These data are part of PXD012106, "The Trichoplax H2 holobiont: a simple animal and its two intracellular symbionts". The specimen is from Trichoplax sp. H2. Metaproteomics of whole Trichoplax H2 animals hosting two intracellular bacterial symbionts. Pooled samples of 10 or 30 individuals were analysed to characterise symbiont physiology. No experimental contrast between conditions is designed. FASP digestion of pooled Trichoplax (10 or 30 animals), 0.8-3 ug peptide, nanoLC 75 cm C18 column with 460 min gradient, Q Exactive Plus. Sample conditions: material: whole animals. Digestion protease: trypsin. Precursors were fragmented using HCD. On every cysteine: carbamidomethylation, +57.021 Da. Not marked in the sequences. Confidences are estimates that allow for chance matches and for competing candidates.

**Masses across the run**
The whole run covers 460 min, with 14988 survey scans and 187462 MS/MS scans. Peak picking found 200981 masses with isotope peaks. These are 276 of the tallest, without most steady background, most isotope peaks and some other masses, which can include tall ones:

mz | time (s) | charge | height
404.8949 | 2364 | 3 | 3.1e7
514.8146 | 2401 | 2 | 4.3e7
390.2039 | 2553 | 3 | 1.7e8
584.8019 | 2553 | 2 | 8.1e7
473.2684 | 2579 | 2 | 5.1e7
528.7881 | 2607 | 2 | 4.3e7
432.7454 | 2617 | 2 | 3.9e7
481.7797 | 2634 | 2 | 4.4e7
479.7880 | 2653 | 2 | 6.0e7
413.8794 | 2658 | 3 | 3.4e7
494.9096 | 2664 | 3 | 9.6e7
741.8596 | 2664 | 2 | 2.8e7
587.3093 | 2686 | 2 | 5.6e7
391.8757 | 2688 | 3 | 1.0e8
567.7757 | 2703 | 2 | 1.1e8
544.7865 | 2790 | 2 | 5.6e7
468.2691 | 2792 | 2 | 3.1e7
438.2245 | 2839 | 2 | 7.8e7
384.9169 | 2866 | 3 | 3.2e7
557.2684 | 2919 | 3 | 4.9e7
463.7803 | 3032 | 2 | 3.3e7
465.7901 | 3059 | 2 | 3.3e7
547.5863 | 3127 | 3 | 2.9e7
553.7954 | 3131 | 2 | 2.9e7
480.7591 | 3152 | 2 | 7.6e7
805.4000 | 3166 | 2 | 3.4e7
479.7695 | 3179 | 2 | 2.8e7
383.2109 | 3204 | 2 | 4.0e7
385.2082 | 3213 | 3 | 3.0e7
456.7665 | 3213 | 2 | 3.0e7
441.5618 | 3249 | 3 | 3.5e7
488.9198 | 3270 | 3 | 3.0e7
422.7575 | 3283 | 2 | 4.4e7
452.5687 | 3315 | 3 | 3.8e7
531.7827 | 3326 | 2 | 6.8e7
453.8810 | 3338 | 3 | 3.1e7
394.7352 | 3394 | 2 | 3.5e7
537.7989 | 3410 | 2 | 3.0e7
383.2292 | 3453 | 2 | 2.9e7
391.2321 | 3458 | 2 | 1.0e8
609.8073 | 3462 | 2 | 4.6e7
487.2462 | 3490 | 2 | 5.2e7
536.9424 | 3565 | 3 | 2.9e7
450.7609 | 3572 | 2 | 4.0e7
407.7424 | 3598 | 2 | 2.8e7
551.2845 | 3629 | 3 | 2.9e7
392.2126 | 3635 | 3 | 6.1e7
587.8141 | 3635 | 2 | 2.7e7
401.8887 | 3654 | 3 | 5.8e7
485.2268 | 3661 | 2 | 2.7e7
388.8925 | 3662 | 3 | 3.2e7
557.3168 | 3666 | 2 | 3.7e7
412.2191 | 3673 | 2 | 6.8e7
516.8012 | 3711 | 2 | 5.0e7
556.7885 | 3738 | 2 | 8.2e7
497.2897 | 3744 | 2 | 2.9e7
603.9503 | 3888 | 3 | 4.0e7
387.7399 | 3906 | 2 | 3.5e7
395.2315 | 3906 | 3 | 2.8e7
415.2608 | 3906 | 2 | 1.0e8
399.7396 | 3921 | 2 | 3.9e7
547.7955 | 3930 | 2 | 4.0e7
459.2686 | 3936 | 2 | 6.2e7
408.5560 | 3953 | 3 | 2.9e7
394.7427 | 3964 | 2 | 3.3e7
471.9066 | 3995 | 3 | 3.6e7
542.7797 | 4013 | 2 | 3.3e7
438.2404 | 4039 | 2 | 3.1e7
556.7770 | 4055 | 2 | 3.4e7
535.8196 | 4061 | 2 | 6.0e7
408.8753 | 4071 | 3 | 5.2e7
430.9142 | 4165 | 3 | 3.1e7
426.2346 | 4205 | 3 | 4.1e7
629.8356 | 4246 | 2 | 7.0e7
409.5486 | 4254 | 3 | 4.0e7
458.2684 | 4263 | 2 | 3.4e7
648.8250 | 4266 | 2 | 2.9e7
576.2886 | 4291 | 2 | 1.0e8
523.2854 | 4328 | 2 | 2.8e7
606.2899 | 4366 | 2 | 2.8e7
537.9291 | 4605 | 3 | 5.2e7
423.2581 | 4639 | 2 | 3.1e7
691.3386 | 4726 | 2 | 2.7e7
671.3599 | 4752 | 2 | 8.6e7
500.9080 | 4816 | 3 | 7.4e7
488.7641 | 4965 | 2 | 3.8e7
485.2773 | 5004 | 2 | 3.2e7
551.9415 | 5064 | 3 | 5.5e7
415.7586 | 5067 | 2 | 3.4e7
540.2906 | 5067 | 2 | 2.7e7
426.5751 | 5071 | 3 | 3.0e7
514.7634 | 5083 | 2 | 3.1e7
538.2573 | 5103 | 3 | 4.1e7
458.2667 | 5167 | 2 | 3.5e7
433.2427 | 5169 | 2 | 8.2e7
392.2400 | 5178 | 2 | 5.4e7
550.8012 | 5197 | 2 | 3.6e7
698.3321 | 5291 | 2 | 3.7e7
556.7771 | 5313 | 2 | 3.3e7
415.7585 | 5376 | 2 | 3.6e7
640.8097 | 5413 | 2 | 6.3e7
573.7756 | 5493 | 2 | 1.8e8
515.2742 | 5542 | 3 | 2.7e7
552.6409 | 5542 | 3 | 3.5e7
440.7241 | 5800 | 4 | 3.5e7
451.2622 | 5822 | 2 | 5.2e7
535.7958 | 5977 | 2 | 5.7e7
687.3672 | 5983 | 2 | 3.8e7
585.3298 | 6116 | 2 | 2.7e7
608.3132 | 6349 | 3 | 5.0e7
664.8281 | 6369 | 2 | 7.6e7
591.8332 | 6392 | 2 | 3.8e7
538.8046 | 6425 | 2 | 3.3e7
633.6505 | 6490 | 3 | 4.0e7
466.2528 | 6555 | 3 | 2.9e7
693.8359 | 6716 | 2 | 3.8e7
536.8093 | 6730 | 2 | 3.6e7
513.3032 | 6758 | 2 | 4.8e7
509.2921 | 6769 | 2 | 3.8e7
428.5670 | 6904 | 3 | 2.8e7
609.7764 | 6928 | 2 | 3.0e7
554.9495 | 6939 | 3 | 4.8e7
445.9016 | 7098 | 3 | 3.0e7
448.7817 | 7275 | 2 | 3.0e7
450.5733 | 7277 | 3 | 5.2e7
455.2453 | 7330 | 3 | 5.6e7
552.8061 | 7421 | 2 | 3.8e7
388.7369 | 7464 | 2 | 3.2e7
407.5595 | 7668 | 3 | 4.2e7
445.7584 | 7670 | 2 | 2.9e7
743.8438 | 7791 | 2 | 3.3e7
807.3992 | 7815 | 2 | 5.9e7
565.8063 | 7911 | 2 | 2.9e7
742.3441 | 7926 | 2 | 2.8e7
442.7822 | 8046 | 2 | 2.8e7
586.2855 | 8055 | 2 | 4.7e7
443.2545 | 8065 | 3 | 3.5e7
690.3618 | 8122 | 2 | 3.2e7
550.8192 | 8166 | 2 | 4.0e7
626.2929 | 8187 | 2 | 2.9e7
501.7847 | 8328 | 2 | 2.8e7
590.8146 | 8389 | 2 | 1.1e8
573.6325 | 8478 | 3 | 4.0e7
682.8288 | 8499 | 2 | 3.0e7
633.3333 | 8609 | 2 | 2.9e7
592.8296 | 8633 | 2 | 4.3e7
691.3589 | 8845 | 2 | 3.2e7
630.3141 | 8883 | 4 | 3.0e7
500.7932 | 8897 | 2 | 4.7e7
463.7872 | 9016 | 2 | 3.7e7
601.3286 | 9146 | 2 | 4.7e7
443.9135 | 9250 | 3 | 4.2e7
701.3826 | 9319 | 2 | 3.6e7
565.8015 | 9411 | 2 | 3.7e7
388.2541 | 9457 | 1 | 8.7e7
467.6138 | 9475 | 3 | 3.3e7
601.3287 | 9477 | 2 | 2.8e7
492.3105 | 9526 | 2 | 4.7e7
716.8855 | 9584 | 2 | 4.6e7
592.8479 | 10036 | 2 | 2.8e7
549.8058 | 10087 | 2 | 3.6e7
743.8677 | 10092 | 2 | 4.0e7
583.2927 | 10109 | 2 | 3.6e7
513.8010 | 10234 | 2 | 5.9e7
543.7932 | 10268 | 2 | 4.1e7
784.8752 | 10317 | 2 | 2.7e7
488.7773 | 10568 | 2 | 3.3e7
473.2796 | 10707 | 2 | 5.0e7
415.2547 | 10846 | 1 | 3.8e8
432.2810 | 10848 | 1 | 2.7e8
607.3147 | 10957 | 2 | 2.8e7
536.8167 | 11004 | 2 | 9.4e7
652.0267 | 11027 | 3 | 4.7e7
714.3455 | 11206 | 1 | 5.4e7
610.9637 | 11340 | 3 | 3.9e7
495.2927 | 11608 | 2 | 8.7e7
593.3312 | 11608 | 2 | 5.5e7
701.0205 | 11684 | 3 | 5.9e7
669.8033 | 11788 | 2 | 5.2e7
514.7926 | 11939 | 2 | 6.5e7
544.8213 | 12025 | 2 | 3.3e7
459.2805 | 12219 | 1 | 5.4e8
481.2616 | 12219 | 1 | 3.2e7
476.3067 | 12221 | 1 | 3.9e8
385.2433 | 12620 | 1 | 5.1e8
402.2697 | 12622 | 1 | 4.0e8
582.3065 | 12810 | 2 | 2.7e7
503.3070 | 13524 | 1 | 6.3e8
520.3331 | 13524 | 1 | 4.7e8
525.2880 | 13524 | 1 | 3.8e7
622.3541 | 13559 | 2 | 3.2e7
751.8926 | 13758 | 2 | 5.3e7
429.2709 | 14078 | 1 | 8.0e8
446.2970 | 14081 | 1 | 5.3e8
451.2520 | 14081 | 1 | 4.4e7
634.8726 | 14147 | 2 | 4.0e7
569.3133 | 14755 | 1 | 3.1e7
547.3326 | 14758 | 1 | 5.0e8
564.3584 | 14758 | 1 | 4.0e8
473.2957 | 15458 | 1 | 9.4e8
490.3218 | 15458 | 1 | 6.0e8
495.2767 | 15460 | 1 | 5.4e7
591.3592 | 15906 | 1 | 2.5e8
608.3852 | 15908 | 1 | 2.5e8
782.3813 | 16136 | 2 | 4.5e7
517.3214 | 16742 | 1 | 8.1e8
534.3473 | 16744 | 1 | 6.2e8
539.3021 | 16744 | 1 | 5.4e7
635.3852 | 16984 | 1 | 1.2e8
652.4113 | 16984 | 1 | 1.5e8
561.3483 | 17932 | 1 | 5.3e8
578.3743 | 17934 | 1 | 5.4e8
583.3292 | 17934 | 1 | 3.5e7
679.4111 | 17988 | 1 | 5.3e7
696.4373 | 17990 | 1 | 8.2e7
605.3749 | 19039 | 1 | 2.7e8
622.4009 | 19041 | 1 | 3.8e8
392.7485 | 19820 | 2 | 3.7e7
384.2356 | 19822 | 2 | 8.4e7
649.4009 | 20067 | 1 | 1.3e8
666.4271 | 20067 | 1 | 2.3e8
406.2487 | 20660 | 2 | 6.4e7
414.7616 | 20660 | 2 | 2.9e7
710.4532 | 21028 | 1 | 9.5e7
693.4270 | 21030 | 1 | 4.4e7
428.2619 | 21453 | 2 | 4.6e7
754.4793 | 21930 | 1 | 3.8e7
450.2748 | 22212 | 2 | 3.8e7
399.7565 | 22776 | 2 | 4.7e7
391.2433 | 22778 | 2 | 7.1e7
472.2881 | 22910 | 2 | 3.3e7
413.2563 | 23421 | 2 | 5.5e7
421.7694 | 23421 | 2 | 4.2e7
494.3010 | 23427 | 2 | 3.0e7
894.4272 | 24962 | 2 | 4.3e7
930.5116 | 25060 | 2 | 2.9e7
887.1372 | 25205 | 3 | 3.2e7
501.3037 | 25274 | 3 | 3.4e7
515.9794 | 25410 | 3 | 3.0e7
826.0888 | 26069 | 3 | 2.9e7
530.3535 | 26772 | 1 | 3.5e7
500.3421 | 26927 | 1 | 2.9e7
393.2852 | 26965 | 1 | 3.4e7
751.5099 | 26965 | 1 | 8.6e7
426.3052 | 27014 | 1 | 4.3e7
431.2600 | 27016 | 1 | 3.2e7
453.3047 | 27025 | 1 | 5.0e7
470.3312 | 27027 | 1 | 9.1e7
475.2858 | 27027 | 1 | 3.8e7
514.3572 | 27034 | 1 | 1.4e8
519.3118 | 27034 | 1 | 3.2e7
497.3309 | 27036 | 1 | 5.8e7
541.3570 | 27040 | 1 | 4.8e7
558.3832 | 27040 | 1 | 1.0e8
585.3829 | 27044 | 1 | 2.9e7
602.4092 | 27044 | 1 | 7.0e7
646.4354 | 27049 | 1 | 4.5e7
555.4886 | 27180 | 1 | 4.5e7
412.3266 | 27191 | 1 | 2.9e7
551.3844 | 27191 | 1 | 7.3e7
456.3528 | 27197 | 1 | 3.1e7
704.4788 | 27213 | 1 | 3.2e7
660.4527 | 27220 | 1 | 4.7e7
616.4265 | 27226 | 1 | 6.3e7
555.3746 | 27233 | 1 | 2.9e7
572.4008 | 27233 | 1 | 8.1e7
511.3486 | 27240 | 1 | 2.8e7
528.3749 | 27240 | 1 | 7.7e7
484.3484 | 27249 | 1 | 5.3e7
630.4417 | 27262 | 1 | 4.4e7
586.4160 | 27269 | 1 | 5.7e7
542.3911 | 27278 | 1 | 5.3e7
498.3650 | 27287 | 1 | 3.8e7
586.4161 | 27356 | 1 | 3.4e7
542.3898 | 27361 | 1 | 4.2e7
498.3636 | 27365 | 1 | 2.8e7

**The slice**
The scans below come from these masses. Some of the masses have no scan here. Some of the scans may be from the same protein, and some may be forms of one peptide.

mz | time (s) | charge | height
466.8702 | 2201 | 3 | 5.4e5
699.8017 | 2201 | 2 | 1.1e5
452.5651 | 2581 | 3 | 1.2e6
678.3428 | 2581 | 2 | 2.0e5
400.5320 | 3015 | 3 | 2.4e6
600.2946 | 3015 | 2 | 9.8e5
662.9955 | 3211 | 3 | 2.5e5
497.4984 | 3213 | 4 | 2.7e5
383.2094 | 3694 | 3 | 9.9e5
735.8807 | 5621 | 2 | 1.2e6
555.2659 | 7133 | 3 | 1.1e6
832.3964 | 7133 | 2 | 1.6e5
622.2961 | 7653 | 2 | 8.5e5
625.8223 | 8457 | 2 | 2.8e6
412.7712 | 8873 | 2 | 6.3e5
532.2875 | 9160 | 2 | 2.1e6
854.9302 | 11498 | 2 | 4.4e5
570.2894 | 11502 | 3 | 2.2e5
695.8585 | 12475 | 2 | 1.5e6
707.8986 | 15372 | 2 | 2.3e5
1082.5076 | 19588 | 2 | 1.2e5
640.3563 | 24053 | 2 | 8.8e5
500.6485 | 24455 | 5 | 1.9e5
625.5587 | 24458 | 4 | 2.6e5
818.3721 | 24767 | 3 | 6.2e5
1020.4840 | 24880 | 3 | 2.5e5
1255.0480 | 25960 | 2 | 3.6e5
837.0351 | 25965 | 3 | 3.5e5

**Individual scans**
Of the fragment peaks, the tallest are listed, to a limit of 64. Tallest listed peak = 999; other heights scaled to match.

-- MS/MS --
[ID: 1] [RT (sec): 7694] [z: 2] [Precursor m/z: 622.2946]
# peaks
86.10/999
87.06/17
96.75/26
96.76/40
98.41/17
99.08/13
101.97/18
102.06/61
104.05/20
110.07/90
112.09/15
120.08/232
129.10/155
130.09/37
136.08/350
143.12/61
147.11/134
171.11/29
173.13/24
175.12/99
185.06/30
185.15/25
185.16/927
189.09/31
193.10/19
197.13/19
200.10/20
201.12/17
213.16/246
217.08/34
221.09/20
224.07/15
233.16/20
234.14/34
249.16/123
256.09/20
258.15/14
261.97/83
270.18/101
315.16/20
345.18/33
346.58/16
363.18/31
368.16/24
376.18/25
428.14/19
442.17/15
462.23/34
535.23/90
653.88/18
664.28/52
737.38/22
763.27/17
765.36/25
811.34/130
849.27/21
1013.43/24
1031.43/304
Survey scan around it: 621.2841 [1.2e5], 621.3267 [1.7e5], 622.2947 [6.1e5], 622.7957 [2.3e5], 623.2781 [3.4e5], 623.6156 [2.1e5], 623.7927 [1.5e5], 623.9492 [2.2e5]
Rank 1: VIGYFEGDESK (0.99)
From: Calsequestrin (TRIADDRAFT_56011, B3RTQ7, Trichoplax adhaerens)
Annotated peaks: 86.10 (Imm-L/I), 185.16 (a2), 136.08 (Imm-Y), 1031.43 (y9), 213.16 (b2), 120.08 (Imm-F), 129.10 (y1-H2O), 147.11 (y1), 811.34 (y7), 270.18 (b3), 535.23 (y5), 143.12 (internal IG-CO), 102.06 (Imm-E), 664.28 (y6), 130.09 (y1-NH3), 217.08 (internal ES), 234.14 (y2), 345.18 (y3-H2O), 189.09 (internal ES-CO), 363.18 (y3), 171.11 (internal IG), 368.16 (internal GYF), 1013.43 (y9-H2O), 221.09 (internal GY), 193.10 (internal GY-CO)

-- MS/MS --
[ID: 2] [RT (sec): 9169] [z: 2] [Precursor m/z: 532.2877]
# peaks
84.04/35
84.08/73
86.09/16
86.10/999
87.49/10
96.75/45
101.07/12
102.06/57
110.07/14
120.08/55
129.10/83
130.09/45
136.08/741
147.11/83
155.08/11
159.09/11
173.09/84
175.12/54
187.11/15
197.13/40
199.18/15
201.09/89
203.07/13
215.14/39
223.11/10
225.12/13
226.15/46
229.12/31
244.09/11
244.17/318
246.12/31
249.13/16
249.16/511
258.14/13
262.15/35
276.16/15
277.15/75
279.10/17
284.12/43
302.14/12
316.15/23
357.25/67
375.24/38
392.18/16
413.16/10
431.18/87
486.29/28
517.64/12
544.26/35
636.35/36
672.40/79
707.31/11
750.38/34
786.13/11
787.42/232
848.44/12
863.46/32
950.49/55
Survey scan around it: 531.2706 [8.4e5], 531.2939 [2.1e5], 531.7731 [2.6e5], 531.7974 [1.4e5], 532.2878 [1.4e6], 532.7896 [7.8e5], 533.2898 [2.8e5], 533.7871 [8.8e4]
Rank 1: LYDSVELPK (0.99)
From: Calsequestrin (TRIADDRAFT_56011, B3RTQ7, Trichoplax adhaerens)
Annotated peaks: 86.10 (Imm-L/I), 136.08 (Imm-Y), 249.16 (a2), 244.17 (y2), 787.42 (y7), 431.18 (internal DSVE), 129.10 (y1-H2O), 147.11 (y1), 672.40 (y6), 277.15 (b2), 84.08 (Imm-K-NH3), 357.25 (y3), 102.06 (Imm-E), 950.49 (y8), 226.15 (y2-H2O), 130.09 (y1-NH3), 284.12 (internal DSV-H2O), 84.04 (Imm-E-H2O), 229.12 (internal VE), 486.29 (y4), 316.15 (internal SVE), 279.10 (internal YD), 392.18 (b3), 187.11 (internal SV), 203.07 (internal DS), 302.14 (internal DSV), 707.31 (b6)

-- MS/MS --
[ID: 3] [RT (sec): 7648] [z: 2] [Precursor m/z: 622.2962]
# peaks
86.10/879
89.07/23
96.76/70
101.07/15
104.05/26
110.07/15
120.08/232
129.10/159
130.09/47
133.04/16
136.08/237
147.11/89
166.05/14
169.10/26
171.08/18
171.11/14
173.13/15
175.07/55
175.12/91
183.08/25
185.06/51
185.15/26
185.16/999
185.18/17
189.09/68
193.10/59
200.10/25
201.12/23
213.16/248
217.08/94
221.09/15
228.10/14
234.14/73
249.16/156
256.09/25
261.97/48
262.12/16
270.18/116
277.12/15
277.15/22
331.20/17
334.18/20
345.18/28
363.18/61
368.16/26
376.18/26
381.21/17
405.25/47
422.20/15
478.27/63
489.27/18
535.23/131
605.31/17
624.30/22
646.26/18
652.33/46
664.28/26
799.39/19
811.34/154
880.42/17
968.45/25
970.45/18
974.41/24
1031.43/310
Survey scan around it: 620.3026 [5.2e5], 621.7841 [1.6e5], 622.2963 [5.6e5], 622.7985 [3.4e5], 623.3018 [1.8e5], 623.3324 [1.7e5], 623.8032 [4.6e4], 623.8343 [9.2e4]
The same precursor as scan 1. Shared peaks include that scan's b3, y1, y2, y3, y5, y6, y7 and y9.
Rank 1: VIGYFEGDESK (0.99)
From: Calsequestrin (TRIADDRAFT_56011, B3RTQ7, Trichoplax adhaerens)
Annotated peaks: 185.16 (a2), 86.10 (Imm-L/I), 1031.43 (y9), 213.16 (b2), 136.08 (Imm-Y), 120.08 (Imm-F), 129.10 (y1-H2O), 811.34 (y7), 535.23 (y5), 270.18 (b3), 217.08 (internal ES), 147.11 (y1), 234.14 (y2), 189.09 (internal ES-CO), 363.18 (y3), 193.10 (internal GY-CO), 130.09 (y1-NH3), 345.18 (y3-H2O), 664.28 (y6), 368.16 (internal GYF), 974.41 (y8), 334.18 (internal IGY), 646.26 (y6-H2O), 277.12 (internal FE), 221.09 (internal GY), 171.11 (internal IG)

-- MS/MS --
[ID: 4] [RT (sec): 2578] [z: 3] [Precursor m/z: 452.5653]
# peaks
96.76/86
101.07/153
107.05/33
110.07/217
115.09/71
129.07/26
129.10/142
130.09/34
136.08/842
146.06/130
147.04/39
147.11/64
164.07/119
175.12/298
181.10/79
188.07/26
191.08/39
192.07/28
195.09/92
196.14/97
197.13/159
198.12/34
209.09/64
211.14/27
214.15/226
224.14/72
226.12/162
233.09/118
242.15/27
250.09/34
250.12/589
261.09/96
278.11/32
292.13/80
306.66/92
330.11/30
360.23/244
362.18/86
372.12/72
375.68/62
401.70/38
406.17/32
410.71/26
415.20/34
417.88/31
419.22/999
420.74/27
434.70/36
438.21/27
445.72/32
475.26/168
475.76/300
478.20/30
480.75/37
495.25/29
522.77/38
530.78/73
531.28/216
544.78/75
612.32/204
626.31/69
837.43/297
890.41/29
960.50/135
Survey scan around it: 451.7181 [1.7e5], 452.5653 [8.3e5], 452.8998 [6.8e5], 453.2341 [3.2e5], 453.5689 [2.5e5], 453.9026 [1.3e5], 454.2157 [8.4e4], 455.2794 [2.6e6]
Rank 1: NYQLPQHDGKR (0.99)
From: Calsequestrin (TRIADDRAFT_56011, B3RTQ7, Trichoplax adhaerens)
Annotated peaks: 419.22 (y7++), 136.08 (Imm-Y), 250.12 (a2), 475.76 (y8++), 175.12 (y1), 837.43 (y7), 360.23 (y3), 214.15 (internal QL-CO), 110.07 (Imm-H), 531.28 (y9-NH3++), 612.32 (y5), 475.26 (y4), 226.12 (internal PQ), 101.07 (Imm-Q), 261.09 (b2-NH3), 306.66 (y5++), 362.18 (y6-NH3++), 292.13 (internal YQ), 530.78 (y9-H2O++), 198.12 (internal PQ-CO), 278.11 (b2), 406.17 (b3), 478.20 (internal PQHD), 211.14 (internal LP), 438.21 (internal HDGK), 242.15 (internal QL)

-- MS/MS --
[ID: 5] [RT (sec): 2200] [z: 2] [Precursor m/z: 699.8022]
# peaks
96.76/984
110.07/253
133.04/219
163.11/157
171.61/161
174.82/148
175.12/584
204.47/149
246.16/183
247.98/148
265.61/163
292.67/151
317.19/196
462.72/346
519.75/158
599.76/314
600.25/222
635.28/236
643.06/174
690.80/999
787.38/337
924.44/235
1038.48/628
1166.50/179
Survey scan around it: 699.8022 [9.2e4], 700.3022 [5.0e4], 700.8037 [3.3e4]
Rank 1: EACGGHGFHEAAR (0.99)
From: Acyl-coenzyme A oxidase (TRIADDRAFT_18987, B3RJW6, Trichoplax adhaerens)
Annotated peaks: 690.80 (p-H2O++), 1038.48 (y10), 175.12 (y1), 462.72 (y8++), 787.38 (y7), 599.76 (y11++), 110.07 (Imm-H), 635.28 (y12++), 924.44 (y8), 133.04 (Imm-C(cam)), 317.19 (y3), 246.16 (y2), 519.75 (y10++)

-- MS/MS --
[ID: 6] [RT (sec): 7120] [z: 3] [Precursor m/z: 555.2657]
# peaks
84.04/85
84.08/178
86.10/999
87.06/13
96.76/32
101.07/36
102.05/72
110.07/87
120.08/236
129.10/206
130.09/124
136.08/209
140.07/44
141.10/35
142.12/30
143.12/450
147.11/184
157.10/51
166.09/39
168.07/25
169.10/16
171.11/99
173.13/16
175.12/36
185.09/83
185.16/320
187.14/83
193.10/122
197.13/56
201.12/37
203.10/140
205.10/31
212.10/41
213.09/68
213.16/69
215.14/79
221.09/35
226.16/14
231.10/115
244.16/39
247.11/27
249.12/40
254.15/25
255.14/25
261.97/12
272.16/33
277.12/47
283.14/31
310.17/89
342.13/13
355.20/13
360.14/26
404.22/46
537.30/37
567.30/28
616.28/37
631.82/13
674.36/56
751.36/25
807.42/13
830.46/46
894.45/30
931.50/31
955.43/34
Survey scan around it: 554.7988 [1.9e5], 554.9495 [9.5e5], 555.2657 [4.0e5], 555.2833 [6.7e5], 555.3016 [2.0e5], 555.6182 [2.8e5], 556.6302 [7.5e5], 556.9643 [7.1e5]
Compared with scan 3, the neutral mass is about 420.20 Da heavier. The peaks in common include scan 3's b2 and y1. Moved by the same mass: scan 3's y5 to 955.43 (y8 here).
Rank 1: VIGYFEGDESKEYK (0.90)
From: Calsequestrin (TRIADDRAFT_56011, B3RTQ7, Trichoplax adhaerens)
Annotated peaks: 86.10 (Imm-L/I), 185.16 (a2), 120.08 (Imm-F), 136.08 (Imm-Y), 129.10 (y1-H2O), 147.11 (y1), 84.08 (Imm-K-NH3), 130.09 (y1-NH3), 193.10 (internal GY-CO), 310.17 (y2), 84.04 (Imm-E-H2O), 102.05 (Imm-E), 213.16 (b2), 277.12 (internal FE), 249.12 (internal FE-CO), 616.28 (y10++), 221.09 (internal GY), 955.43 (y8)
Likely co-fragmented peptide: GLTEETTTGVHNLYK [z=3] - 171.11 (b2), 272.16 (b3), 537.30 (y4), 674.36 (y5), 931.50 (y8)

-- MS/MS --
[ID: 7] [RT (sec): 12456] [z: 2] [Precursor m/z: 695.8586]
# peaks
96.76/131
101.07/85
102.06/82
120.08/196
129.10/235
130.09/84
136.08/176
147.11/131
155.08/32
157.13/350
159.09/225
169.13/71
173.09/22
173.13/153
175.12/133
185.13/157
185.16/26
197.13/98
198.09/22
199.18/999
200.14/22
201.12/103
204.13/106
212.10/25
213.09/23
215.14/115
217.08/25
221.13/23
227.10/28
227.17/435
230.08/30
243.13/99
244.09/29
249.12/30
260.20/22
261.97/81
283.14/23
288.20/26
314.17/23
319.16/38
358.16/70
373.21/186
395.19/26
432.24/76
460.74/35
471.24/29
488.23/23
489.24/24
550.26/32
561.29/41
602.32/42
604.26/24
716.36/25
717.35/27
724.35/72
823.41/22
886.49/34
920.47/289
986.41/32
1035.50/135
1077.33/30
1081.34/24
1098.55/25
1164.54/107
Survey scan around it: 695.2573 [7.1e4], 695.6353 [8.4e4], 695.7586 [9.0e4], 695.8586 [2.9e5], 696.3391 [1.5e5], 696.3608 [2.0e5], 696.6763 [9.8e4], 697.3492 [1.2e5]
Rank 1: LLEDPVYEIDGK (0.99)
From: Calsequestrin (TRIADDRAFT_56011, B3RTQ7, Trichoplax adhaerens)
Annotated peaks: 199.18 (a2), 227.17 (b2), 920.47 (y8), 129.10 (y1-H2O), 136.08 (Imm-Y), 1035.50 (y9), 147.11 (y1), 215.14 (internal LE-CO), 1164.54 (y10), 204.13 (y2), 243.13 (internal LE), 197.13 (internal PV), 130.09 (y1-NH3), 102.06 (Imm-E), 432.24 (y4), 724.35 (y6), 169.13 (internal PV-CO), 358.16 (internal LED), 602.32 (internal PVYEI), 561.29 (y5), 319.16 (y3), 460.74 (y8++), 471.24 (b4), 717.35 (internal PVYEID), 489.24 (internal PVYE), 213.09 (internal DP)

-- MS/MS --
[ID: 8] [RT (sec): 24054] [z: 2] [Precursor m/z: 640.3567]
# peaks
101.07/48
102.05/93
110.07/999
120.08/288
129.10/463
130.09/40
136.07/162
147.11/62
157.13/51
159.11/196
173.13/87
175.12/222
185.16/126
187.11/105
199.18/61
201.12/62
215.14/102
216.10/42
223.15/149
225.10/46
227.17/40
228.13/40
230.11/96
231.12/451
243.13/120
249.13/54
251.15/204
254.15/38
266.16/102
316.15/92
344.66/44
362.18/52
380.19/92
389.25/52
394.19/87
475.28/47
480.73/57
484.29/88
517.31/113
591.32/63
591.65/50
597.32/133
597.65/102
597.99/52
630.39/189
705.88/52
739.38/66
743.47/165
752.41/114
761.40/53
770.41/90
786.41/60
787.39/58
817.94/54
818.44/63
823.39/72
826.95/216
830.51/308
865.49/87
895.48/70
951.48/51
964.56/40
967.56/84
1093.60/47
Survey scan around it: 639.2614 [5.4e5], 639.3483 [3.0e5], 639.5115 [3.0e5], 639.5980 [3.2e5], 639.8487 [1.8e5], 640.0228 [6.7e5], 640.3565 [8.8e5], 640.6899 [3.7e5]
Rank 1: SVEVLSVFIMR (0.99)
From: Calsequestrin (TRIADDRAFT_56011, B3RTQ7, Trichoplax adhaerens)
Annotated peaks: 120.08 (Imm-F), 175.12 (y1), 159.11 (a2), 597.32 (b6-H2O), 752.41 (y6), 187.11 (b2), 102.05 (Imm-E), 316.15 (b3), 865.49 (y7), 1093.60 (y9), 964.56 (y8)
Likely co-fragmented peptide: KHLEINTDHSIIQTLR [z=3] - 266.16 (b2), 389.25 (y3), 517.31 (y4), 630.39 (y5), 743.47 (y6), 830.51 (y7), 951.48 (b8), 967.56 (y8)

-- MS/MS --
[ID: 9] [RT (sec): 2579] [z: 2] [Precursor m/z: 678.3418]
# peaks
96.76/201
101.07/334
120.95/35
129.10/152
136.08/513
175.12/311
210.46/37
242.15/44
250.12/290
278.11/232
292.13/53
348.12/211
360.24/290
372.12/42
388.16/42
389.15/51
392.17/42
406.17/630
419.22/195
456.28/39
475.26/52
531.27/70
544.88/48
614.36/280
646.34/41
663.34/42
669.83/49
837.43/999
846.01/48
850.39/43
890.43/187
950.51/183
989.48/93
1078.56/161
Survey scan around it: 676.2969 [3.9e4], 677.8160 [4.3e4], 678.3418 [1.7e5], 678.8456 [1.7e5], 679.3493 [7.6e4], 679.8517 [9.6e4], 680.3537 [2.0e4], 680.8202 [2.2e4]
The same neutral mass as scan 4, at another charge and at about the same time. The peaks in common include scan 4's b2, b3, y1, y3, y4, y7 and y7++.
Rank 1: NYQLPQHDGKR (0.99)
From: Calsequestrin (TRIADDRAFT_56011, B3RTQ7, Trichoplax adhaerens)
Annotated peaks: 837.43 (y7), 406.17 (b3), 136.08 (Imm-Y), 101.07 (Imm-Q), 175.12 (y1), 250.12 (a2), 360.24 (y3), 278.11 (b2), 419.22 (y7++), 950.51 (y8), 292.13 (internal YQ), 475.26 (y4), 389.15 (b3-NH3), 669.83 (p-NH3++), 242.15 (internal QL), 388.16 (b3-H2O)

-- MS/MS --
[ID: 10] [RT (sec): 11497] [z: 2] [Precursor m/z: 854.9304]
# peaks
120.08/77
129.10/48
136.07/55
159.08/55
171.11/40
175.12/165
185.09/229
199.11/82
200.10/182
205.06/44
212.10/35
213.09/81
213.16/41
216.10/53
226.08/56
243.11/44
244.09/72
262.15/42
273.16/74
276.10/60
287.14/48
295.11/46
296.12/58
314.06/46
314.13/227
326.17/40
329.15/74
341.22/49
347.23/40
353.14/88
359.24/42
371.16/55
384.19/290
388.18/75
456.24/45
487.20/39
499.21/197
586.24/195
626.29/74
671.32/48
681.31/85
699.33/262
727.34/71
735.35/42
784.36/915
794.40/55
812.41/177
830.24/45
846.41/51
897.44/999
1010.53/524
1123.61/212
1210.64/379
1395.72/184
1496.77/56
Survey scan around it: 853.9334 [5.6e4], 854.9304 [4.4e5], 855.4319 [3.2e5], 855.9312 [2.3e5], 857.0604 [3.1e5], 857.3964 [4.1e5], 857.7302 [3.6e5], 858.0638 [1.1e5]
Rank 1: DPTGQSLIIGTSNYSR (0.99)
From: Cilia- and flagella-associated protein 45 (TRIADDRAFT_20353, B3RIK3, Trichoplax adhaerens)
Annotated peaks: 897.44 (y8), 784.36 (y7), 1010.53 (y9), 1210.64 (y11), 384.19 (internal PTGQ), 699.33 (b7), 185.09 (a2), 314.13 (b3), 1123.61 (y10), 499.21 (b5), 586.24 (b6), 1395.72 (y13), 812.41 (b8), 175.12 (y1), 353.14 (b4-H2O), 681.31 (b7-H2O), 199.11 (internal PT), 213.09 (b2), 626.29 (y5), 727.34 (y6), 296.12 (b3-H2O), 1496.77 (y14), 794.40 (b8-H2O), 371.16 (b4), 159.08 (internal TG), 136.07 (Imm-Y), 216.10 (internal QS), 846.41 (p-NH3++), 287.14 (internal TGQ), 262.15 (y2), 171.11 (internal IG)

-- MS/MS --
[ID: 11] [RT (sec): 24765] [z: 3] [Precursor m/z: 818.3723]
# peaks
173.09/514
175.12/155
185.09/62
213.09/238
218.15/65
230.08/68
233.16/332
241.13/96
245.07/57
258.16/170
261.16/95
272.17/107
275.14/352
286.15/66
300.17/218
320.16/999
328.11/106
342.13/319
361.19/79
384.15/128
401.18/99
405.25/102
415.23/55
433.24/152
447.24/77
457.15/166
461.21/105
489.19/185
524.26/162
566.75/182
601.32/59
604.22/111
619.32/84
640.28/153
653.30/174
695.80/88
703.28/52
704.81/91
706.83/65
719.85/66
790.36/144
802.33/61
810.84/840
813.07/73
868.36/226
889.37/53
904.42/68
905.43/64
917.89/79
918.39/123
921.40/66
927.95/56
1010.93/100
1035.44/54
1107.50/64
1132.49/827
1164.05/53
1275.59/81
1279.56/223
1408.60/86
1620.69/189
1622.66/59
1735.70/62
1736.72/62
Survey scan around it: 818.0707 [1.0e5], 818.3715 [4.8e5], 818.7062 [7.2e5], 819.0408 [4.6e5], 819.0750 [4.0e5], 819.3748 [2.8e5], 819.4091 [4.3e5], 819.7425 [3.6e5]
Rank 1: TAFIWVDPDEFPNMHEYWR (0.99)
From: Calsequestrin (TRIADDRAFT_56011, B3RTQ7, Trichoplax adhaerens)
Annotated peaks: 320.16 (b3), 810.84 (y12++), 1132.49 (y8), 173.09 (b2), 233.16 (internal FI-CO), 342.13 (internal PDE), 213.09 (internal DP), 868.36 (y13++), 1279.56 (y9), 300.17 (internal IW), 1620.69 (y12), 489.19 (internal PDEF), 566.75 (y8++), 653.30 (y4), 457.15 (internal DPDE), 524.26 (y3), 175.12 (y1), 640.28 (y9++), 433.24 (b4), 790.36 (y5), 918.39 (y14++ iso1), 272.17 (internal IW-CO), 328.11 (internal DPD), 461.21 (y6++), 405.25 (a4), 1010.93 (y15++), 401.18 (internal WVD), 261.16 (internal FI), 704.81 (y10++), 695.80 (y10-H2O++), 1408.60 (y10), 619.32 (b5), 361.19 (y2), 917.89 (y14++), 447.24 (internal FIW), 286.15 (internal WV), 921.40 (y6), 1735.70 (y13), 185.09 (internal DP-CO), 802.33 (y12-NH3++), 245.07 (internal DE), 415.23 (b4-H2O), 1035.44 (y7)

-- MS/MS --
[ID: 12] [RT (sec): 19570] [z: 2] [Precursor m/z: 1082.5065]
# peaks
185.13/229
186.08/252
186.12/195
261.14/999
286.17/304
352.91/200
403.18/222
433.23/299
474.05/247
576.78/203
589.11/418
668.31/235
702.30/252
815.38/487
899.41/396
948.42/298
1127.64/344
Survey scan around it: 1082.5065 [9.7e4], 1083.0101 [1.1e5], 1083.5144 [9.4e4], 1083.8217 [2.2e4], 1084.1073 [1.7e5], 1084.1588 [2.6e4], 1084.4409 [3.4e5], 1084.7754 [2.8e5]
Rank 1: VSDTESTIDPSDLASNVTALE (0.60)
From: WASH complex subunit 4 (TRIADDRAFT_24562, B3RUF0, Trichoplax adhaerens), if the peptide is right
Annotated peaks: 261.14 (y2), 815.38 (b8-H2O), 286.17 (internal TAL), 433.23 (y4), 948.42 (b9), 702.30 (b7-H2O), 185.13 (internal LA), 403.18 (b4)

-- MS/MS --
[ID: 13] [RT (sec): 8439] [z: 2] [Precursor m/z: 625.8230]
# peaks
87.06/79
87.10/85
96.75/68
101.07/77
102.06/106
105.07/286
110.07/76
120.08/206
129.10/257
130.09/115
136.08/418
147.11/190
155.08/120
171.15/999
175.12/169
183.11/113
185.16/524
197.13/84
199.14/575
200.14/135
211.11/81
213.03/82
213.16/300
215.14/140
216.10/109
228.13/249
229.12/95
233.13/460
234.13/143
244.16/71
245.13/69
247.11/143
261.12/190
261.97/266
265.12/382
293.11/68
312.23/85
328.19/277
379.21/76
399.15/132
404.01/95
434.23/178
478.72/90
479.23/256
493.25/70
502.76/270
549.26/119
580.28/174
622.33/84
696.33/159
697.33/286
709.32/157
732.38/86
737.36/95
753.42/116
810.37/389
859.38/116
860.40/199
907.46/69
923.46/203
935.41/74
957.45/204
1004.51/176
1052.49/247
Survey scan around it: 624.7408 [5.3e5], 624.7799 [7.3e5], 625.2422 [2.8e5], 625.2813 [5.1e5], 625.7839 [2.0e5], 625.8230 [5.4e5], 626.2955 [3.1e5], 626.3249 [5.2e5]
Rank 1: VVELTESNFGR (0.99)
From: Calsequestrin (TRIADDRAFT_56011, B3RTQ7, Trichoplax adhaerens)
Annotated peaks: 171.15 (a2), 199.14 (b2), 810.37 (y7), 328.19 (b3), 1052.49 (y9), 120.08 (Imm-F), 923.46 (y8), 580.28 (y5), 175.12 (y1), 709.32 (y6), 102.06 (Imm-E), 87.06 (Imm-N), 379.21 (y3), 493.25 (y4)

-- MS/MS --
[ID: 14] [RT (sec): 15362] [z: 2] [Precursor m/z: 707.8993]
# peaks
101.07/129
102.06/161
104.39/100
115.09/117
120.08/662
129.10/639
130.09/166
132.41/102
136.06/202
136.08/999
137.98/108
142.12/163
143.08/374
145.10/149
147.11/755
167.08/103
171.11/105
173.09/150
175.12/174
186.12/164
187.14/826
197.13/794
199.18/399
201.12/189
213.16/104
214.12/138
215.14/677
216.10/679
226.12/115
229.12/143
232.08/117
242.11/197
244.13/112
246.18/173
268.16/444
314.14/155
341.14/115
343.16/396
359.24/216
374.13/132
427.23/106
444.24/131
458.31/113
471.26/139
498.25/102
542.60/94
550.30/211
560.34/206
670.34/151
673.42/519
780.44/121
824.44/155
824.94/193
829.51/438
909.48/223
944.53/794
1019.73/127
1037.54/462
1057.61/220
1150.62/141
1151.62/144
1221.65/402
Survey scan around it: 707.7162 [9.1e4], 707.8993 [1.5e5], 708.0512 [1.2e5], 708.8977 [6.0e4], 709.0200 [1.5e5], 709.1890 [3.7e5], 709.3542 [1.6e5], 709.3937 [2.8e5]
Rank 1: AATNLDGVISNLVK (0.99)
From: WASH complex subunit 4 (TRIADDRAFT_24562, B3RUF0, Trichoplax adhaerens)
Annotated peaks: 944.53 (y9), 147.11 (y1), 129.10 (y1-H2O), 673.42 (y6), 829.51 (y8), 343.16 (internal NLD), 143.08 (b2), 1057.61 (y10), 560.34 (y5), 246.18 (y2), 130.09 (y1-NH3), 471.26 (b5), 115.09 (a2), 226.12 (b3-H2O), 341.14 (b4-NH3), 244.13 (b3)

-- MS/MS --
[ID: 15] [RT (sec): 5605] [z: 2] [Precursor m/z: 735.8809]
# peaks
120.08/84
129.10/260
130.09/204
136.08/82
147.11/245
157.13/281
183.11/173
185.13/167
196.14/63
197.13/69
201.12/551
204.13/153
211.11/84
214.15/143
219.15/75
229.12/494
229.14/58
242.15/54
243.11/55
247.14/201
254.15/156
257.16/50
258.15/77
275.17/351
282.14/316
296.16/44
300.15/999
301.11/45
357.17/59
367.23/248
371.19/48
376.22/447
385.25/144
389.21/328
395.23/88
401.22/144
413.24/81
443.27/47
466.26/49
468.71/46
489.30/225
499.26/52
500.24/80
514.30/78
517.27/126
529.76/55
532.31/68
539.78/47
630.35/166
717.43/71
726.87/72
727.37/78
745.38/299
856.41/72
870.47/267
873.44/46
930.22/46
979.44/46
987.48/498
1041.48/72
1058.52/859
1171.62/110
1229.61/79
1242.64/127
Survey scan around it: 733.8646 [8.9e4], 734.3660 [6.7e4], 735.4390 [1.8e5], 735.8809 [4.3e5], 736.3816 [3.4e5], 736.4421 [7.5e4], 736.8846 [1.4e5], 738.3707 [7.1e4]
Rank 1: EVAIANQDLQNQK (0.99)
From: Cilia- and flagella-associated protein 45 (TRIADDRAFT_20353, B3RIK3, Trichoplax adhaerens)
Annotated peaks: 300.15 (b3), 1058.52 (y9), 201.12 (a2), 987.48 (y8), 229.12 (b2), 275.17 (y2), 389.21 (y3), 282.14 (b3-H2O), 745.38 (y6), 157.13 (internal AI-CO), 129.10 (y1-H2O), 147.11 (y1), 130.09 (y1-NH3), 185.13 (internal AI), 630.35 (y5), 385.25 (a4), 214.15 (internal LQ-CO), 1242.64 (y11), 517.27 (y4), 395.23 (b4-H2O), 211.11 (b2-H2O), 413.24 (b4), 500.24 (y4-NH3), 727.37 (p-NH3++), 258.15 (y2-NH3), 856.41 (y7-NH3), 357.17 (internal QDL), 243.11 (internal NQ), 529.76 (y9++), 242.15 (internal LQ), 499.26 (y4-H2O), 257.16 (y2-H2O), 466.26 (b5-H2O), 873.44 (y7)

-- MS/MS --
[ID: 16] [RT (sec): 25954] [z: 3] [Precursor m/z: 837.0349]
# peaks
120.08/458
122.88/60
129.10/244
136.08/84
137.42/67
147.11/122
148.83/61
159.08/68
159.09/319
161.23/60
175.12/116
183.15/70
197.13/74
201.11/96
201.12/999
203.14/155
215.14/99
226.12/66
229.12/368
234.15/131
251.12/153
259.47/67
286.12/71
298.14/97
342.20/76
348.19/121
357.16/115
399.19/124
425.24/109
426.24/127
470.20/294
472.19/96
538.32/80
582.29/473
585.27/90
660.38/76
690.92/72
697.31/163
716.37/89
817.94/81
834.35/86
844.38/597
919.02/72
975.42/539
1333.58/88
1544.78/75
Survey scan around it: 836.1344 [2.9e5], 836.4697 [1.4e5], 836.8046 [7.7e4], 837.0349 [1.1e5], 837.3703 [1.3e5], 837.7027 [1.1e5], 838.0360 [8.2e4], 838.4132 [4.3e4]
Rank 1: DLSTWLDDVMDGSVMFDSFNSK (0.90)
From: Calsequestrin (TRIADDRAFT_56011, B3RTQ7, Trichoplax adhaerens)
Annotated peaks: 201.12 (a2), 844.38 (y7), 975.42 (y8), 582.29 (y5), 120.08 (Imm-F), 229.12 (b2), 159.09 (Imm-W), 129.10 (y1-H2O), 697.31 (y6), 234.15 (y2), 399.19 (b4-H2O), 147.11 (y1), 348.19 (y3), 298.14 (b3-H2O), 585.27 (b5-H2O), 716.37 (b6), 1333.58 (y12)

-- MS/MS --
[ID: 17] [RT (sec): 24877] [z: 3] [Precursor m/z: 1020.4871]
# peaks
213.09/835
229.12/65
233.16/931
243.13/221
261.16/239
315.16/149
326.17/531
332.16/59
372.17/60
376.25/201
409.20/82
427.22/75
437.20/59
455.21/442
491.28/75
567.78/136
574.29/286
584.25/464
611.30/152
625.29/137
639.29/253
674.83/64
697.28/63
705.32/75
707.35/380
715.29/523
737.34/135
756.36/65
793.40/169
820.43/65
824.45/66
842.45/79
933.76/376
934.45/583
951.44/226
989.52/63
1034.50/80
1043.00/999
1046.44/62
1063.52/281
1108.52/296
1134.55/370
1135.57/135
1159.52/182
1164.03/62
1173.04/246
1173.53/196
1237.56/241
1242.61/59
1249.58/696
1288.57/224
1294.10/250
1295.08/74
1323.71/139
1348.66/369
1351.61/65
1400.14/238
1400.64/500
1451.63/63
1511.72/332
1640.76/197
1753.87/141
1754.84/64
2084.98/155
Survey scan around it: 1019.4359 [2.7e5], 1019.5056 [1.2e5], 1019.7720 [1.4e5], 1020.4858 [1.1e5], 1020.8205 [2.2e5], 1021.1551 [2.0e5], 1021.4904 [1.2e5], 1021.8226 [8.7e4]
Rank 1: FIPDLEEMPSFLEYVDAENLSEDTKK (0.99)
From: WASH complex subunit 4 (TRIADDRAFT_24562, B3RUF0, Trichoplax adhaerens)
Annotated peaks: 1043.00 (y18++), 233.16 (a2), 213.09 (internal PD), 1249.58 (y11), 326.17 (internal IPD), 715.29 (internal PDLEEM), 1400.64 (y24++ iso1), 584.25 (internal PDLEE), 455.21 (internal PDLE), 707.35 (y6), 933.76 (y24+++), 1134.55 (y10), 1348.66 (y12), 1511.72 (y13), 1108.52 (y19++), 574.29 (internal PSFLE), 1063.52 (y9), 1294.10 (y22++), 1173.04 (y20++), 1237.56 (y21++), 261.16 (b2), 1400.14 (y24++), 1288.57 (b11-H2O), 243.13 (internal LE), 376.25 (y3), 1640.76 (y14), 1159.52 (b10), 2084.98 (y18), 315.16 (internal NLS), 1753.87 (y15), 625.29 (y11++), 567.78 (y10++), 737.34 (internal PSFLEY), 1034.50 (y18-NH3++), 491.28 (y4), 756.36 (y13++), 1351.61 (y23++), 820.43 (y7), 229.12 (internal DL), 674.83 (y12++), 1164.03 (y20-H2O++), 372.17 (internal LEE), 332.16 (internal PSF)

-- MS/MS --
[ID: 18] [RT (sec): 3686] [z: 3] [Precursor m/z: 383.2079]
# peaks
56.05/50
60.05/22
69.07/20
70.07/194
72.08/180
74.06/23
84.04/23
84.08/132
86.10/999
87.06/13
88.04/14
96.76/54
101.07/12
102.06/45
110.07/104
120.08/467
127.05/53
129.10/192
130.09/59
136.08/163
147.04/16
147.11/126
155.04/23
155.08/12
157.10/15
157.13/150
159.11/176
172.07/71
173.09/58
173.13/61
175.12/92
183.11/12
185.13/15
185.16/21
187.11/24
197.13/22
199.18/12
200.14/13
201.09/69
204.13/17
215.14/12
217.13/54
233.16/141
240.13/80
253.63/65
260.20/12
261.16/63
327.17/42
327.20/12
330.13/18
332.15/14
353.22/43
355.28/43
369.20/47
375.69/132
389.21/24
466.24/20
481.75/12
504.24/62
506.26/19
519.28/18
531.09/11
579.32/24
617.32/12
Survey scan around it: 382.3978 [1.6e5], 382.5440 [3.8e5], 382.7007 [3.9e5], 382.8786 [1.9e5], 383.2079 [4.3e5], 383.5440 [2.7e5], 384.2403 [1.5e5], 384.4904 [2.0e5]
Rank 1: GNIIPFHGHR (0.60)
From: Calsequestrin (TRIADDRAFT_56011, B3RTQ7, Trichoplax adhaerens), if the peptide is right
Annotated peaks: 86.10 (Imm-L/I), 120.08 (Imm-F), 70.07 (Imm-P), 375.69 (y6++), 110.07 (Imm-H), 175.12 (y1), 172.07 (b2), 253.63 (y4++), 369.20 (y3), 327.17 (y5++), 155.04 (b2-NH3), 506.26 (y4), 87.06 (Imm-N)

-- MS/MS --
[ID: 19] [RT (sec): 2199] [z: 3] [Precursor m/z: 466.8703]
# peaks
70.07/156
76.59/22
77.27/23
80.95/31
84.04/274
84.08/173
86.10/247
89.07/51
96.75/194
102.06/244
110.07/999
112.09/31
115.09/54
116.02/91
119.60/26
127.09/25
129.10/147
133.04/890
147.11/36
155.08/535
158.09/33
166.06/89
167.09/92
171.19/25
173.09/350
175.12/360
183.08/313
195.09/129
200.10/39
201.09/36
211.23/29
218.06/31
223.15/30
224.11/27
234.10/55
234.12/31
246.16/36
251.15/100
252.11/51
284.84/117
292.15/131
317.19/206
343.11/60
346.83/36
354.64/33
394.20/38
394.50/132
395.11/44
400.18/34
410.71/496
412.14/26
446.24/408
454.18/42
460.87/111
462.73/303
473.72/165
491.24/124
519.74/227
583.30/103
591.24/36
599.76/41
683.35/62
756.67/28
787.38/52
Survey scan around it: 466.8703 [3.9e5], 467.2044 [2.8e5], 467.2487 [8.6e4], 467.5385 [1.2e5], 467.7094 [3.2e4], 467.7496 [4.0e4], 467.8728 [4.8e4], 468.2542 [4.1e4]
Same neutral mass as scan 5, at another charge and at about the same time. The peaks in common include that scan's y1, y2, y3, y7, y8++, y10++ and y11++.
Rank 1: EACGGHGFHEAAR (0.99)
From: Acyl-coenzyme A oxidase (TRIADDRAFT_18987, B3RJW6, Trichoplax adhaerens)
Annotated peaks: 110.07 (Imm-H), 133.04 (Imm-C(cam)), 446.24 (y4), 175.12 (y1), 173.09 (a2), 183.08 (b2-H2O), 462.73 (y8++), 84.04 (Imm-E-H2O), 102.06 (a1), 519.74 (y10++), 317.19 (y3), 292.15 (y5++), 195.09 (internal GH), 491.24 (y9++), 460.87 (p-H2O+++), 583.30 (y5), 167.09 (internal GH-CO), 343.11 (b3-H2O), 787.38 (y7), 252.11 (internal GGH), 599.76 (y11++), 394.20 (y7++), 201.09 (b2), 246.16 (y2), 346.83 (y10+++), 400.18 (y11+++), 158.09 (y1-NH3), 112.09 (Imm-R-NH3), 218.06 (internal CG), 412.14 (internal CGGH)

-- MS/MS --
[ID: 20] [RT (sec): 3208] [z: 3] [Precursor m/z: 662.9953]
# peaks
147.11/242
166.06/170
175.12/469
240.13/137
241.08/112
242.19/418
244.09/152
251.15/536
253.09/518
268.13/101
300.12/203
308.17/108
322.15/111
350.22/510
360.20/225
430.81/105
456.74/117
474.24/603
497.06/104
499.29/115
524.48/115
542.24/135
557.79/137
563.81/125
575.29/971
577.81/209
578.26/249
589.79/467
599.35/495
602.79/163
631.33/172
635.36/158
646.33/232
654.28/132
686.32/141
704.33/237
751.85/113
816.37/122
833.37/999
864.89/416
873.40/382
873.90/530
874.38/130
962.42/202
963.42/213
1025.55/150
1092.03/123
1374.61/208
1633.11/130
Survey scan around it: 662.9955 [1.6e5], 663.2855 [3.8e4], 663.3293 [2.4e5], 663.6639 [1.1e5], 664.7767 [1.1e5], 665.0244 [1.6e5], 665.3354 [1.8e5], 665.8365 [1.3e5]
Rank 1: LKNEKPSDLEEETNGQR (0.99)
From: Cilia- and flagella-associated protein 45 (TRIADDRAFT_20353, B3RIK3, Trichoplax adhaerens)
Annotated peaks: 833.37 (y7), 575.29 (y5), 474.24 (y4), 873.90 (y15++ iso1), 175.12 (y1), 242.19 (b2), 864.89 (y15-NH3++), 873.40 (y15++), 704.33 (y6), 360.20 (y3), 963.42 (y8 iso1), 577.81 (b10++), 1374.61 (y12), 300.12 (internal PSD), 962.42 (y8), 244.09 (internal NE), 1025.55 (b9), 686.32 (y6-H2O), 542.24 (internal PSDLE), 816.37 (y14++), 456.74 (b8++), 751.85 (y13++)

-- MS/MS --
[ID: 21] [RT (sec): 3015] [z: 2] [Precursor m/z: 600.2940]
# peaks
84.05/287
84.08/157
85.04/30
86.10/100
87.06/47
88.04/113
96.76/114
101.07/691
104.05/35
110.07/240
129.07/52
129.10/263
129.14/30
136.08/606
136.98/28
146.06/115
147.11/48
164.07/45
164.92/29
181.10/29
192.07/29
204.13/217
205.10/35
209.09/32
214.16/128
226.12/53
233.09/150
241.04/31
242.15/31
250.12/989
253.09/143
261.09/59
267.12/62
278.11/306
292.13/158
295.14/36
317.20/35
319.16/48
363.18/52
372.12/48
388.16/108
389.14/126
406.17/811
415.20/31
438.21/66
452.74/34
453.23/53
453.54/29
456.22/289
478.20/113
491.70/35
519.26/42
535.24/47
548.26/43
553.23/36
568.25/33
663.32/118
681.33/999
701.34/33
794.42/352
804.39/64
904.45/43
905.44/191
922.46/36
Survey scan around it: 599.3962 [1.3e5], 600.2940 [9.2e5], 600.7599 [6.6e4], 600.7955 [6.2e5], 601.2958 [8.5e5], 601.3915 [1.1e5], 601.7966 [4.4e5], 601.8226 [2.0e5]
Relative to scan 9, the neutral mass is about 156.10 Da lighter. The peaks in common include that scan's b2 and b3. Shifted by that mass: that scan's y3 to 204.13 (y2 here), y4 to 319.16 (y3 here), y7 to 681.33 (y6 here), y8 to 794.42 (y7 here).
Rank 1: NYQLPQHDGK (0.99)
From: Calsequestrin (TRIADDRAFT_56011, B3RTQ7, Trichoplax adhaerens)
Annotated peaks: 681.33 (y6), 250.12 (a2), 406.17 (b3), 101.07 (Imm-Q), 136.08 (Imm-Y), 794.42 (y7), 278.11 (b2), 456.22 (y4), 84.05 (Imm-Q-NH3), 129.10 (y1-H2O), 110.07 (Imm-H), 204.13 (y2), 292.13 (internal YQ), 84.08 (Imm-K-NH3), 253.09 (internal HD), 214.16 (internal QL-CO), 389.14 (b3-NH3), 663.32 (y6-H2O), 88.04 (Imm-D), 478.20 (internal PQHD), 388.16 (b3-H2O), 86.10 (Imm-L/I), 438.21 (y4-H2O), 261.09 (b2-NH3), 453.23 (y8-NH3++), 226.12 (internal PQ), 363.18 (internal PQH), 147.11 (y1), 319.16 (y3), 87.06 (a1), 519.26 (b4), 452.74 (y8-H2O++), 242.15 (internal QL)

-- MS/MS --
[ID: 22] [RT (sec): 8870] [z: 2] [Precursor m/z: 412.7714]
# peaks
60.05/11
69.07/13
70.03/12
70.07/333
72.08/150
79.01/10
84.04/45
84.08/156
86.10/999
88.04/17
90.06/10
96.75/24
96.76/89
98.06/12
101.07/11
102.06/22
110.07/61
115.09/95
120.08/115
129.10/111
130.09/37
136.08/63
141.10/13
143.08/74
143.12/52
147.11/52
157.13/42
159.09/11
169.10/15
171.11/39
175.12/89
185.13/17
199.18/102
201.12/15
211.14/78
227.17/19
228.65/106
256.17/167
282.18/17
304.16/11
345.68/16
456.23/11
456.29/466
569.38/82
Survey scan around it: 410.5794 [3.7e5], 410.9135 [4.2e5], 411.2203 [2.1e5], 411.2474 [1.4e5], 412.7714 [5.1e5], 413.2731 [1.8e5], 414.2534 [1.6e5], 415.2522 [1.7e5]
Rank 1: AAIIPAIR (0.85)
From: Acyl-coenzyme A oxidase (TRIADDRAFT_18987, B3RJW6, Trichoplax adhaerens)
Annotated peaks: 86.10 (Imm-L/I), 456.29 (y4), 70.07 (Imm-P), 256.17 (b3), 228.65 (y4++), 199.18 (internal II-CO), 115.09 (a2), 175.12 (y1), 569.38 (y5), 211.14 (internal IP), 143.08 (b2), 157.13 (internal AI-CO), 227.17 (internal II), 185.13 (internal AI), 282.18 (internal IPA), 169.10 (internal PA), 141.10 (internal PA-CO)

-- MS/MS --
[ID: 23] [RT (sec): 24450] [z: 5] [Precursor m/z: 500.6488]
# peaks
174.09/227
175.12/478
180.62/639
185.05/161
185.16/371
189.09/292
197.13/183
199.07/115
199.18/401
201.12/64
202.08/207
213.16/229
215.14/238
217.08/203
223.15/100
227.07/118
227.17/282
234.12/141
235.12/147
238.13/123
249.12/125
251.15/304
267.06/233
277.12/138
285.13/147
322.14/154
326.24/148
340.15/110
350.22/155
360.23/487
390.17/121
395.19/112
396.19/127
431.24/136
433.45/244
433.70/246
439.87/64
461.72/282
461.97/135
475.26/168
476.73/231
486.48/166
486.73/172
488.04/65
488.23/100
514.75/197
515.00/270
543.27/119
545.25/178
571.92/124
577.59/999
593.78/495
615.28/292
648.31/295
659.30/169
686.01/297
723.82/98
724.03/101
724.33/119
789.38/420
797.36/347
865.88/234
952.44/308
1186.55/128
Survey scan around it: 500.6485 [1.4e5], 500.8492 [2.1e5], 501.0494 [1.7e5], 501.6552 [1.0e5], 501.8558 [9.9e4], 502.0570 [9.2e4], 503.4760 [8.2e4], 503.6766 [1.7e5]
Rank 1: NSELLVIHFEMPHYGQEDGKR (0.99)
From: Calsequestrin (TRIADDRAFT_56011, B3RTQ7, Trichoplax adhaerens)
Annotated peaks: 577.59 (y14+++), 180.62 (y3++), 593.78 (y10++), 360.23 (y3), 175.12 (y1), 789.38 (y7), 199.18 (internal LL-CO), 185.16 (internal LV-CO), 797.36 (y13++), 952.44 (y8), 251.15 (internal IH), 686.01 (y17+++), 648.31 (y16+++), 189.09 (internal SE-CO), 615.28 (y15+++), 227.17 (internal LL), 865.88 (y14++), 476.73 (y8++), 213.16 (internal LV), 174.09 (a2), 202.08 (b2), 217.08 (internal SE), 545.25 (y9++), 659.30 (y11++), 475.26 (y4), 185.05 (b2-NH3), 350.22 (internal VIH), 326.24 (internal LLV), 285.13 (internal HF), 235.12 (internal PH), 277.12 (internal FE), 1186.55 (y10), 396.19 (y10+++), 249.12 (internal FE-CO), 238.13 (y4++), 724.33 (y12++ iso1), 199.07 (internal SE-H2O), 395.19 (y7++), 223.15 (internal IH-CO), 723.82 (y12++), 439.87 (y11+++)

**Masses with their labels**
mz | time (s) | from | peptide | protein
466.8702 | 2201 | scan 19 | EACGGHGFHEAAR | Acyl-coenzyme A oxidase (B3RJW6)
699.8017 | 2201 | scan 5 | EACGGHGFHEAAR | Acyl-coenzyme A oxidase (B3RJW6)
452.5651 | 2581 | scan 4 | NYQLPQHDGKR | Calsequestrin (B3RTQ7)
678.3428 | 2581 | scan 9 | NYQLPQHDGKR | Calsequestrin (B3RTQ7)
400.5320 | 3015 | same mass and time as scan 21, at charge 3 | NYQLPQHDGK | Calsequestrin (B3RTQ7)
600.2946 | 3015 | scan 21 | NYQLPQHDGK | Calsequestrin (B3RTQ7)
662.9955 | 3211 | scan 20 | LKNEKPSDLEEETNGQR | Cilia- and flagella-associated protein 45 (B3RIK3)
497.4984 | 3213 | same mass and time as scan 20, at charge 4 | LKNEKPSDLEEETNGQR | Cilia- and flagella-associated protein 45 (B3RIK3)
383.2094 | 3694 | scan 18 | GNIIPFHGHR (uncertain) | Calsequestrin (B3RTQ7), if the peptide is right
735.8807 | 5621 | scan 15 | EVAIANQDLQNQK | Cilia- and flagella-associated protein 45 (B3RIK3)
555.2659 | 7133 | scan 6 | VIGYFEGDESKEYK | Calsequestrin (B3RTQ7)
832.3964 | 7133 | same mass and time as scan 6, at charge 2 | VIGYFEGDESKEYK | Calsequestrin (B3RTQ7)
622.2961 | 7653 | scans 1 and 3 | VIGYFEGDESK | Calsequestrin (B3RTQ7)
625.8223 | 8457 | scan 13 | VVELTESNFGR | Calsequestrin (B3RTQ7)
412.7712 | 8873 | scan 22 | AAIIPAIR | Acyl-coenzyme A oxidase (B3RJW6)
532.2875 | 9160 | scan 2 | LYDSVELPK | Calsequestrin (B3RTQ7)
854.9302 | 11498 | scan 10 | DPTGQSLIIGTSNYSR | Cilia- and flagella-associated protein 45 (B3RIK3)
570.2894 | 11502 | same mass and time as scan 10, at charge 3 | DPTGQSLIIGTSNYSR | Cilia- and flagella-associated protein 45 (B3RIK3)
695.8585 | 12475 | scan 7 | LLEDPVYEIDGK | Calsequestrin (B3RTQ7)
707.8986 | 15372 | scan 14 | AATNLDGVISNLVK | WASH complex subunit 4 (B3RUF0)
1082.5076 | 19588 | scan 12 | VSDTESTIDPSDLASNVTALE (uncertain) | WASH complex subunit 4 (B3RUF0), if the peptide is right
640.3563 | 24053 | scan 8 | SVEVLSVFIMR | Calsequestrin (B3RTQ7)
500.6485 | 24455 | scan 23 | NSELLVIHFEMPHYGQEDGKR | Calsequestrin (B3RTQ7)
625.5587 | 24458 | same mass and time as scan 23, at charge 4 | NSELLVIHFEMPHYGQEDGKR | Calsequestrin (B3RTQ7)
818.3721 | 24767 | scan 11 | TAFIWVDPDEFPNMHEYWR | Calsequestrin (B3RTQ7)
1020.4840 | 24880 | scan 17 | FIPDLEEMPSFLEYVDAENLSEDTKK | WASH complex subunit 4 (B3RUF0)
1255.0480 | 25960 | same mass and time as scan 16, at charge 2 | DLSTWLDDVMDGSVMFDSFNSK | Calsequestrin (B3RTQ7)
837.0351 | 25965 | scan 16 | DLSTWLDDVMDGSVMFDSFNSK | Calsequestrin (B3RTQ7)

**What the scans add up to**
- Scans 1, 2, 3, 4, 6, 7, 8, 9, 11, 13, 16, 21 and 23: 11 peptides of Calsequestrin (TRIADDRAFT_56011, B3RTQ7, Trichoplax adhaerens). These scans cover residues 37-47, 49-59, 63-83, 147-169, 174-196, 286-304 and 341-362 of its 373 residues. Scan 18 may belong here too.
- Scans 5, 19 and 22: 2 peptides of Acyl-coenzyme A oxidase (TRIADDRAFT_18987, B3RJW6, Trichoplax adhaerens). These scans cover residues 319-326 and 422-434 of its 698 residues.
- Scans 10, 15 and 20: 3 peptides of Cilia- and flagella-associated protein 45 (TRIADDRAFT_20353, B3RIK3, Trichoplax adhaerens). These scans cover residues 2-17, 63-79 and 220-232 of its 458 residues.
- Scans 14 and 17: 2 peptides of WASH complex subunit 4 (TRIADDRAFT_24562, B3RUF0, Trichoplax adhaerens). These scans cover residues 938-977 of its 1163 residues. Scan 12 may belong here too.